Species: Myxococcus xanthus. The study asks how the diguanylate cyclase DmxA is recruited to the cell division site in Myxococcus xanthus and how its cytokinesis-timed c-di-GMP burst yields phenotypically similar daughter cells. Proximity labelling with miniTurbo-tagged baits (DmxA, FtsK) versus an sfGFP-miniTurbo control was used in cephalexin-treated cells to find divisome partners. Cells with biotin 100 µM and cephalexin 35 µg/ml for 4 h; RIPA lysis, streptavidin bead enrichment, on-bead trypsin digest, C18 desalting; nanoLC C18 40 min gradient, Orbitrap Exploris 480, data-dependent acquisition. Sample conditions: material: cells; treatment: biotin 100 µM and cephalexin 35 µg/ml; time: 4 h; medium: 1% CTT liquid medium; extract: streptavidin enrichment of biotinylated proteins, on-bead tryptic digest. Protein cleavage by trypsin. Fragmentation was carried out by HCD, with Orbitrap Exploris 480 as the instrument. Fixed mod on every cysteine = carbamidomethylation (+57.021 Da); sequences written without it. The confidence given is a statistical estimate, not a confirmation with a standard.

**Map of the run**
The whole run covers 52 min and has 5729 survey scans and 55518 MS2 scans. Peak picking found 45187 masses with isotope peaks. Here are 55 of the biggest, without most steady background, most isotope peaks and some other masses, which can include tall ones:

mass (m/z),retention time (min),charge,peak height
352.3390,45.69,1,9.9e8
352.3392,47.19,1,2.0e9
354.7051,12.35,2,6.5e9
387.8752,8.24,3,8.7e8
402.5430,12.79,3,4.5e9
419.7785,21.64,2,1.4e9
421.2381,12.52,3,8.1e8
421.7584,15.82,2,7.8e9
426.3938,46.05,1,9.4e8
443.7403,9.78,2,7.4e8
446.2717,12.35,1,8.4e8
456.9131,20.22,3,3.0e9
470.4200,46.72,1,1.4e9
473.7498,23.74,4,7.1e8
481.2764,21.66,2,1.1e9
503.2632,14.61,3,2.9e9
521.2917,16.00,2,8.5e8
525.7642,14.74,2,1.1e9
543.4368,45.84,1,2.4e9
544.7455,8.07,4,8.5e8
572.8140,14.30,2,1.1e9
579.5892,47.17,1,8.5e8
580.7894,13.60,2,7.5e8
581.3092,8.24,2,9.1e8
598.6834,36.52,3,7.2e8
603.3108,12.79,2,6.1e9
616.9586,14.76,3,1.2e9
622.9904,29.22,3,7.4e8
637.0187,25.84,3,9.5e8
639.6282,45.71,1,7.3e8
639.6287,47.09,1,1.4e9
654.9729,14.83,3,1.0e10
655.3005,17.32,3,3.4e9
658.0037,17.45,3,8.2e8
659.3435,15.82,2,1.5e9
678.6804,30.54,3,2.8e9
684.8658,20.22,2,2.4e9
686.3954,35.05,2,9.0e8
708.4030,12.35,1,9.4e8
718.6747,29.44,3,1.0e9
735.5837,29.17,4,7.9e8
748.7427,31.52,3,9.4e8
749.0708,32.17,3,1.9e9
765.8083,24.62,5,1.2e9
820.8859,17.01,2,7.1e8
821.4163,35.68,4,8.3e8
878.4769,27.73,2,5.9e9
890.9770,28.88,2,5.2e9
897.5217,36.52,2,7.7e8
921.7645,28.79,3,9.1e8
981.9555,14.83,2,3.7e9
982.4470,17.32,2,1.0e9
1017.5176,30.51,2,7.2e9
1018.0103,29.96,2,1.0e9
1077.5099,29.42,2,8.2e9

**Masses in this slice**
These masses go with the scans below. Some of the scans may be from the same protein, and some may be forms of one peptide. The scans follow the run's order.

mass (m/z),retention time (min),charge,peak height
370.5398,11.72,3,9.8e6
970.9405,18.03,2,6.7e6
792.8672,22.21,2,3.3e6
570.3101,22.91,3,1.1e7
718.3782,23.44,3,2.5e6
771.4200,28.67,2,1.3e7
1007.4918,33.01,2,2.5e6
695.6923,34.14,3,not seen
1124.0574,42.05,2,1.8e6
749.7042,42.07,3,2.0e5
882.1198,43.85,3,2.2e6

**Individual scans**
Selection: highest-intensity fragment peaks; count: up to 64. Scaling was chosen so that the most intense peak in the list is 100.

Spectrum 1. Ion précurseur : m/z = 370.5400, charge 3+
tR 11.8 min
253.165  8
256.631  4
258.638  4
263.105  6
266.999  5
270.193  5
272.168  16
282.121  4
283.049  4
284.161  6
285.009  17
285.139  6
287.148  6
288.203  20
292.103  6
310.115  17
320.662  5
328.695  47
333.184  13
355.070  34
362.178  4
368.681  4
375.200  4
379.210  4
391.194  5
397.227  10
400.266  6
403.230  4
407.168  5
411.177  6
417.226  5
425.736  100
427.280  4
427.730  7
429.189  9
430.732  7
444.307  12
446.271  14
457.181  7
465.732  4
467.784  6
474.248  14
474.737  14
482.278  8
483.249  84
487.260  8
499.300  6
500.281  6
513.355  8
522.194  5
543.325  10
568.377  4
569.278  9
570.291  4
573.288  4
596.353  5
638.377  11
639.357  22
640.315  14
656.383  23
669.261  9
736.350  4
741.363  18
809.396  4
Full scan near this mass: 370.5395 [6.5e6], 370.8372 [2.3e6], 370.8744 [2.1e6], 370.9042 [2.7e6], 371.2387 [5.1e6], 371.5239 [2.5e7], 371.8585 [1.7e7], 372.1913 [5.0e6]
Peptide call: AALLTAGHAER
How sure: highly likely, 90%
Other possibilities: none found
From: DUF3445 domain-containing protein (MXAN_7111, Q1CWJ9)
Peak identities: 256.631 is y4^2, 285.139 is y5^2, 320.662 is y6^2, 362.178 is y7-H2O^2, 375.200 is y3, 427.730 is y8^2, 569.278 is y5, 640.315 is y6, 741.363 is y7
Apparently also in the isolation window: FDGHPDLRR, 3+, precursor 371.52. Ions: 444.307 is y3, 457.181 is b4, 656.383 is y5, 669.261 is b6

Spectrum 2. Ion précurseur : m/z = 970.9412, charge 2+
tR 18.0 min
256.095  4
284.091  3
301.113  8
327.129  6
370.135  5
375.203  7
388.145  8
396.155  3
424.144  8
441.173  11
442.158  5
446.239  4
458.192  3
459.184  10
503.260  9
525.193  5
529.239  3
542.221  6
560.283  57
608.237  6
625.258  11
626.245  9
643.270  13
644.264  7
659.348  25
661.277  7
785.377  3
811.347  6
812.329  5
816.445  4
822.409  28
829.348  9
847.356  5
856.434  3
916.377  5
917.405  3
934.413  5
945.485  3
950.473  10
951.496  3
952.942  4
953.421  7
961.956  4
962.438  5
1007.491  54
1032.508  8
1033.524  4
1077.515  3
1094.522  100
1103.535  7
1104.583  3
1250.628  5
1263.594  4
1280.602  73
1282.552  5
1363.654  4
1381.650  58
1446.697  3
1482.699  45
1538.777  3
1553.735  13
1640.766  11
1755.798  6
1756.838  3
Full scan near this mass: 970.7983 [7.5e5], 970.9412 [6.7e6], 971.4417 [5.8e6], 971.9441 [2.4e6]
Peptide call: unknown

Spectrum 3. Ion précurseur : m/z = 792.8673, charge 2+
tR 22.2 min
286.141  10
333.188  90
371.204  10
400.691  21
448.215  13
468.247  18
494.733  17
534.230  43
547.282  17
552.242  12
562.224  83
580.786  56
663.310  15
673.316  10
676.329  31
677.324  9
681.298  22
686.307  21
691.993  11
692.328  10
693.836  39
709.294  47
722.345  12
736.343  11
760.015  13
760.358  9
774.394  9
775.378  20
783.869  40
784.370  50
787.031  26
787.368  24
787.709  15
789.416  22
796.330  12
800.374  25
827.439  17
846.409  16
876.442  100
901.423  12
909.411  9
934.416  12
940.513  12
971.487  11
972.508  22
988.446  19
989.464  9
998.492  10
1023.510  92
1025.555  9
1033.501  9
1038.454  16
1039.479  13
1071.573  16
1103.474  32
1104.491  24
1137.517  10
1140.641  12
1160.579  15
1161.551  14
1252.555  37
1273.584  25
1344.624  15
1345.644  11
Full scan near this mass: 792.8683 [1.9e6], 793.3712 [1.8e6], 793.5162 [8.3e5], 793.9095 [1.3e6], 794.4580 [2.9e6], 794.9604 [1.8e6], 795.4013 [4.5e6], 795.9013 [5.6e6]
Peptide call: [Gln->pyro-Glu]-QSPEHFSLEVDGTR
How sure: almost certain, 99%
Other possibilities: none found
From: DUF3445 domain-containing protein (MXAN_7111, Q1CWJ9)
Peak identities: 333.188 is y3, 448.215 is y4, 534.230 is a5, 547.282 is y5, 562.224 is b5, 580.786 is y10^2, 676.329 is y6, 681.298 is a6, 693.836 is y12^2, 709.294 is b6, 783.869 is parent-H2O^2, 784.370 is parent-H2O^2 isotope, 789.416 is y7, 796.330 is b7, 876.442 is y8, 909.411 is b8, 1023.510 is y9, 1038.454 is b9, 1137.517 is b10, 1160.579 is y10, 1252.555 is b11

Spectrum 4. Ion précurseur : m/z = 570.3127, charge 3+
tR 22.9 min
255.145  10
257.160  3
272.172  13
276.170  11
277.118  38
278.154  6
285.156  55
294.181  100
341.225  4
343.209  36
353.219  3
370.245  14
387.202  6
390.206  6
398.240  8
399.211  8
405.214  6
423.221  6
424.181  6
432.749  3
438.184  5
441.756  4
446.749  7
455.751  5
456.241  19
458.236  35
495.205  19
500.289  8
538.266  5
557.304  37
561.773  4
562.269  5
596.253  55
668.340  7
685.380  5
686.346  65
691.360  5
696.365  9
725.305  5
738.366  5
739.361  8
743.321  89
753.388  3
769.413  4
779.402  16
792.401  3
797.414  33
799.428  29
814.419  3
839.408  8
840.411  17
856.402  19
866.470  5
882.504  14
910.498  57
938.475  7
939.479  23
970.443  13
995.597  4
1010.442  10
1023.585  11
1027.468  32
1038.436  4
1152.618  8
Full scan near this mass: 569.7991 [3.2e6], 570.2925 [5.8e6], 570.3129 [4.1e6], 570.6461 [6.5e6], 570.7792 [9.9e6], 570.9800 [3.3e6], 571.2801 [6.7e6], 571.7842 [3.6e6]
Peptide call: ALRPEETLIEVDAPR
How sure: almost certain, 99%
Other possibilities: none found
From: DUF3445 domain-containing protein (MXAN_7111, Q1CWJ9)
Peak identities: 255.145 is y2-NH3, 272.172 is y2, 341.225 is b3, 343.209 is y3, 390.206 is b7-H2O^2, 399.211 is b7^2, 446.749 is b8-H2O^2, 455.751 is b8^2, 458.236 is y4, 557.304 is y5, 668.340 is y6-H2O, 686.346 is y6, 696.365 is b6, 779.402 is b7-H2O, 797.414 is b7, 799.428 is y7, 882.504 is a8, 910.498 is b8, 1023.585 is b9, 1152.618 is b10
Apparently also in the isolation window: LGNLFTGCMK, 2+, precursor 570.78. Ions: 278.154 is y2, 285.156 is b3, 398.240 is b4, 438.184 is y3, 495.205 is y4, 596.253 is y5, 743.321 is y6, 856.402 is y7, 970.443 is y8, 1027.468 is y9

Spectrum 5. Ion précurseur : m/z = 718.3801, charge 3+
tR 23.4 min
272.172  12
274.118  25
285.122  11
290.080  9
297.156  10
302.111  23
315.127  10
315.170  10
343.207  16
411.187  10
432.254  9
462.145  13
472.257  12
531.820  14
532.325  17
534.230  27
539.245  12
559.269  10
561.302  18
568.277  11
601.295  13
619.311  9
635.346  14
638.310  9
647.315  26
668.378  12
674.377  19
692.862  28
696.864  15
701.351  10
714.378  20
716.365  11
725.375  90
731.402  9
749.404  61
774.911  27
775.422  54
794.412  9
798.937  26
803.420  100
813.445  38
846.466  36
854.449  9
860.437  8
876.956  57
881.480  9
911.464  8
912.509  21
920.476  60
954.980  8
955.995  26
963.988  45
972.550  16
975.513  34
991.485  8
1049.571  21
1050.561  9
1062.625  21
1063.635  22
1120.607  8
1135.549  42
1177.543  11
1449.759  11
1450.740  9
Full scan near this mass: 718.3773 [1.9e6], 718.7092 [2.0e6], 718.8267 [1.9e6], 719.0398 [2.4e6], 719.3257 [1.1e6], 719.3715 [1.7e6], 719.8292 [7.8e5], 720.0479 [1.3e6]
Peptide call: ELADQVIDSSTLNVHDLKR
How sure: highly likely, 90%
Other possibilities: none found
From: Nucleotide-binding protein MXAN_6564 (MXAN_6564, Q1CY37)
Peak identities: 315.127 is internal ADQ, 411.187 is b4-H2O, 539.245 is b5-H2O, 635.346 is y11^2, 638.310 is b6-H2O, 668.378 is y5, 692.862 is y12^2, 749.404 is y13^2, 798.937 is y14^2, 854.449 is y15-NH3^2, 881.480 is y7, 911.464 is y16-H2O^2, 920.476 is y16^2, 955.995 is y17^2

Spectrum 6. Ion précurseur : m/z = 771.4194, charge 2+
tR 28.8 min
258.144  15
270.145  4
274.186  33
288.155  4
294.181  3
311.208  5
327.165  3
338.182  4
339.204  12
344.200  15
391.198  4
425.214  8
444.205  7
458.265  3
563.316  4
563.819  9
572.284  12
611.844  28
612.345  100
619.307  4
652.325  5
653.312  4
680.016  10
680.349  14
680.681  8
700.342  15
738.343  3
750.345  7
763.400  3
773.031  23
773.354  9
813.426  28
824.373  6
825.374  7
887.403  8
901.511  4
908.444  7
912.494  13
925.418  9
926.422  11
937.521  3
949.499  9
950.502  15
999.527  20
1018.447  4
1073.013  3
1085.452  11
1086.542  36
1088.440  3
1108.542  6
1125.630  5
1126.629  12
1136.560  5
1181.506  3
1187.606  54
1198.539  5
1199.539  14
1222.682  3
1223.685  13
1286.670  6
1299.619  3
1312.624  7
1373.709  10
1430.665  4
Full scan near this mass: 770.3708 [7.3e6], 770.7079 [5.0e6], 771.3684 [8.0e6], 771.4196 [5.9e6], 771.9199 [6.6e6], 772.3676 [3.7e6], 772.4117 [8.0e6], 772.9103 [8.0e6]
Peptide call: YGVPPQADLVLDVR
How sure: about even, 60%
Other possibilities: something unlisted - about even, 40%
From: Nucleotide-binding protein MXAN_6564 (MXAN_6564, Q1CY37), if the peptide is right
Peak identities: 274.186 is y2, 563.316 is y10^2, 611.844 is y11^2, 1125.630 is y10, 1222.682 is y11
Apparently also in the isolation window: VMLLCTGDMGFAAR, 2+, precursor 771.37. Ions: 344.200 is b3, 652.325 is y6, 824.373 is y8, 925.418 is y9, 1085.452 is y10, 1198.539 is y11

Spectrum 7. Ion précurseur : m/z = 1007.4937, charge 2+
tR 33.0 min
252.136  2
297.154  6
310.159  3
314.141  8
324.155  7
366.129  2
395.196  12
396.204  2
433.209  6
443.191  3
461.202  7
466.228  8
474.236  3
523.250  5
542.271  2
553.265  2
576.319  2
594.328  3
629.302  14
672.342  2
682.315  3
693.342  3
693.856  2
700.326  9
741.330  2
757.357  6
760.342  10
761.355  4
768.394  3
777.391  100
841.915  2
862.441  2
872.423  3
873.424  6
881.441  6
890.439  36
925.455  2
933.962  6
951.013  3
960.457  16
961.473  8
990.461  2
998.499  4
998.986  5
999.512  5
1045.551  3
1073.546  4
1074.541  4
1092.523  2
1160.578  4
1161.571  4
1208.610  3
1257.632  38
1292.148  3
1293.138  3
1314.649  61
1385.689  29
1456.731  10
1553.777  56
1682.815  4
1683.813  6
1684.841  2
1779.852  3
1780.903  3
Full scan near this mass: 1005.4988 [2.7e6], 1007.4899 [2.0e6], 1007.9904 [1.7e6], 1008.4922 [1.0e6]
Peptide call: FSPEPAAGPSLSIMSFGYR
How sure: almost certain, 99%
Other possibilities: none found
From: Nucleotide-binding protein MXAN_6564 (MXAN_6564, Q1CY37)
Peak identities: 297.154 is internal PAAG, 324.155 is internal PEP, 433.209 is a4, 443.191 is b4-H2O, 461.202 is b4, 466.228 is internal PEPAA, 523.250 is internal PEPAAG, 542.271 is y4, 629.302 is b6, 682.315 is b7-H2O, 693.342 is y13^2, 700.326 is b7, 757.357 is b8, 760.342 is y6, 768.394 is y15-H2O^2, 777.391 is y15^2, 841.915 is y16^2, 873.424 is y7, 881.441 is y17-H2O^2, 890.439 is y17^2, 925.455 is y18-NH3^2, 933.962 is y18^2, 960.457 is y8, 998.499 is parent-H2O^2, 998.986 is parent-NH3^2, 1073.546 is y9, 1074.541 is y9 isotope, 1160.578 is y10, 1257.632 is y11, 1314.649 is y12, 1385.689 is b14, 1456.731 is y14, 1553.777 is y15, 1682.815 is y16, 1683.813 is y16 isotope, 1779.852 is y17

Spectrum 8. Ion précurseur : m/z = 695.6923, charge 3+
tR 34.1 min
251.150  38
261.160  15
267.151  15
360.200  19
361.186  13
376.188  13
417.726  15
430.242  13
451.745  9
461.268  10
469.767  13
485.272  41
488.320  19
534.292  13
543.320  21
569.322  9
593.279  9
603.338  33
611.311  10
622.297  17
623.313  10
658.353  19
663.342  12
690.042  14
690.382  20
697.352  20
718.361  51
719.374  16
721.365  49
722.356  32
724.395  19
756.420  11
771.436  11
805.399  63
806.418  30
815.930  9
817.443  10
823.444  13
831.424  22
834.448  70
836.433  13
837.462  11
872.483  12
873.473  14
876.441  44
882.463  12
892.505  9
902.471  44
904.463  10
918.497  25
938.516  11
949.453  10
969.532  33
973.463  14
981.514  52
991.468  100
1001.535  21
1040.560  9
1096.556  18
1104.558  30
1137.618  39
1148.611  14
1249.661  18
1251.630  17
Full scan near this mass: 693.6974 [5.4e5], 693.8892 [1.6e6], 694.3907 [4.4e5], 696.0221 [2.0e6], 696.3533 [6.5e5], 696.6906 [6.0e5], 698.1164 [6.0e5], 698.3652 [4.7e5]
Peptide call: AGHQVEVLFLDASDDSLIR
How sure: almost certain, 99%
Other possibilities: none found
From: Nucleotide-binding protein MXAN_6564 (MXAN_6564, Q1CY37)
Peak identities: 261.160 is internal LF, 361.186 is b7^2, 376.188 is internal FLD, 417.726 is b8^2, 488.320 is y4, 603.338 is y5, 622.297 is b6, 718.361 is y6, 721.365 is b7, 805.399 is y7, 834.448 is b8, 876.441 is y8, 973.463 is y9-H2O, 981.514 is b9, 991.468 is y9, 1104.558 is y10, 1251.630 is y11
Apparently also in the isolation window: HLTTSALLTFVAIDKDGQR, 3+, precursor 696.05. Ions: 251.150 is b2, 360.200 is y3, 611.311 is b6, 724.395 is b7, 902.471 is y8, 1001.535 is y9, 1148.611 is y10, 1249.661 is y11

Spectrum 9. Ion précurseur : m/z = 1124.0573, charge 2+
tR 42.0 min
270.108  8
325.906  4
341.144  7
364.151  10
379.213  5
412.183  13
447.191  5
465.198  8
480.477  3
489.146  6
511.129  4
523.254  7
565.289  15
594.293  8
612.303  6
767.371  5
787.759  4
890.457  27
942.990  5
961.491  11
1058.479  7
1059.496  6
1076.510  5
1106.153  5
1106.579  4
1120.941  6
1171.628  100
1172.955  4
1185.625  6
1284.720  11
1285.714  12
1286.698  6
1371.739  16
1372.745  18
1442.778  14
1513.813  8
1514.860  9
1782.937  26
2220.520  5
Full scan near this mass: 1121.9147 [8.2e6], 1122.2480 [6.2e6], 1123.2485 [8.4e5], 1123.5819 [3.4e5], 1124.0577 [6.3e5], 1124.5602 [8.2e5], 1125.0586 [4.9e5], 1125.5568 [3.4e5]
Peptide call: TDFTPGDAASLPLAPLDWFGR
How sure: almost certain, 99%
Other possibilities: none found
From: DUF3445 domain-containing protein (MXAN_7111, Q1CWJ9)
Peak identities: 270.108 is internal PGD, 341.144 is internal PGDA, 364.151 is b3, 379.213 is y3, 412.183 is internal PGDAA, 447.191 is b4-H2O, 465.198 is b4, 565.289 is y4, 890.457 is y7, 961.491 is y8, 1058.479 is b11-H2O, 1076.510 is b11, 1171.628 is y10, 1284.720 is y11, 1285.714 is y11 isotope, 1371.739 is y12, 1372.745 is y12 isotope, 1442.778 is y13, 1513.813 is y14, 1782.937 is y17

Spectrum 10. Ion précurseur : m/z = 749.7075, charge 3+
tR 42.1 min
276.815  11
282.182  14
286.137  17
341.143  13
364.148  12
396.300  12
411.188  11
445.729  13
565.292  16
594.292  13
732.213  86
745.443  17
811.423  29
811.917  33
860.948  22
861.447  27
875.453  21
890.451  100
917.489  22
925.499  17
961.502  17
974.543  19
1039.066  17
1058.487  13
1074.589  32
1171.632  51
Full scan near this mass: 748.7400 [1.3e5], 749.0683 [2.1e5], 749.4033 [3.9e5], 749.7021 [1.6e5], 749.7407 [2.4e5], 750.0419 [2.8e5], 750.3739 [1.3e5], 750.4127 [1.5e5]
Same neutral mass as scan 9, at another charge and at about the same time. The peaks in common include that scan's b3, y4, y7, y8 and y10.
Peptide call: TDFTPGDAASLPLAPLDWFGR
How sure: highly likely, 90%
Other possibilities: none found
From: DUF3445 domain-containing protein (MXAN_7111, Q1CWJ9)
Peak identities: 282.182 is internal PLA, 364.148 is b3, 445.729 is y7^2, 565.292 is y4, 890.451 is y7, 961.502 is y8, 1058.487 is b11-H2O, 1074.589 is y9, 1171.632 is y10

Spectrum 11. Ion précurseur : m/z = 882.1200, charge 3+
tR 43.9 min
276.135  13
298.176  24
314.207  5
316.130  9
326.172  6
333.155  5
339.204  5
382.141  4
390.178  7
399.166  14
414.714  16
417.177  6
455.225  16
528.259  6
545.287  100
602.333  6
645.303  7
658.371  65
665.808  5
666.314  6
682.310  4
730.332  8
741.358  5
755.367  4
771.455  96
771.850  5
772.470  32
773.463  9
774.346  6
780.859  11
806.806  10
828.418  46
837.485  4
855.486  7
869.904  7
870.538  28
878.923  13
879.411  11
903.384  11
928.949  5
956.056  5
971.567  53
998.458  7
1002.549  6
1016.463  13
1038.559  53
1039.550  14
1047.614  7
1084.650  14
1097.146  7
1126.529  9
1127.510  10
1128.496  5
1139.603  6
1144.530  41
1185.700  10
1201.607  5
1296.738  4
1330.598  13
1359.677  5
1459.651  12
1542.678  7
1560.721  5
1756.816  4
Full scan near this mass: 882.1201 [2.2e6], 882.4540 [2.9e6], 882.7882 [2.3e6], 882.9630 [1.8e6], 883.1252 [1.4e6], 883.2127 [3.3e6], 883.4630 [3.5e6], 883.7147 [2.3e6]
Peptide call: FQGGPGTEELQWETLTVLLPAMAR
How sure: about even, 50%
Other possibilities: FQGGPGTEEIQWETLTVLLPAMAR - about even, 50%
I/L variants: identical fragment masses.
From: DUF3445 domain-containing protein (MXAN_7111, Q1CWJ9)
Peak identities, taking the likeliest candidate: 276.135 is b2, 314.207 is internal LTV, 316.130 is b3-NH3, 333.155 is b3, 390.178 is b4, 399.166 is internal WET-H2O, 417.177 is internal WET, 528.259 is y5-NH3, 545.287 is y5, 645.303 is b7, 658.371 is y6, 771.455 is y7, 774.346 is b8, 870.538 is y8, 903.384 is b9, 971.567 is y9, 998.458 is b10-H2O, 1016.463 is b10, 1084.650 is y10, 1126.529 is b11-H2O, 1127.510 is b11-NH3, 1144.530 is b11, 1185.700 is y11, 1296.738 is y12-H2O, 1330.598 is b12, 1459.651 is b13, 1542.678 is b14-H2O, 1560.721 is b14, 1756.816 is b16-H2O

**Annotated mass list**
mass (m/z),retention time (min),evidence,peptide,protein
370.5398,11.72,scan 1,AALLTAGHAER,DUF3445 domain-containing protein (Q1CWJ9)
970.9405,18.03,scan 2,not assigned,-
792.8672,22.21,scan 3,[Gln->pyro-Glu]-QSPEHFSLEVDGTR,DUF3445 domain-containing protein (Q1CWJ9)
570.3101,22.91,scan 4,ALRPEETLIEVDAPR,DUF3445 domain-containing protein (Q1CWJ9)
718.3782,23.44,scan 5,ELADQVIDSSTLNVHDLKR,MXAN_6564
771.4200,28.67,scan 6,YGVPPQADLVLDVR (uncertain),"MXAN_6564, if the peptide is right"
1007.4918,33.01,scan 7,FSPEPAAGPSLSIMSFGYR,MXAN_6564
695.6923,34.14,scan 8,AGHQVEVLFLDASDDSLIR,MXAN_6564
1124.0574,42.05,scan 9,TDFTPGDAASLPLAPLDWFGR,DUF3445 domain-containing protein (Q1CWJ9)
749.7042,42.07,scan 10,TDFTPGDAASLPLAPLDWFGR,DUF3445 domain-containing protein (Q1CWJ9)
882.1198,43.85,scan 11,FQGGPGTEELQWETLTVLLPAMAR (I or L uncertain),DUF3445 domain-containing protein (Q1CWJ9)

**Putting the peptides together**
- Scans 1, 3, 4, 9, 10 and 11: 5 peptides of DUF3445 domain-containing protein (MXAN_7111, Q1CWJ9). These scans cover residues 20-34, 43-91 and 103-123 of its 313 residues.
- Scans 5, 7 and 8: 3 peptides of Nucleotide-binding protein MXAN_6564 (MXAN_6564, Q1CY37). These scans cover residues 82-100, 133-151 and 157-175 of its 287 residues. Scan 6 may belong here too.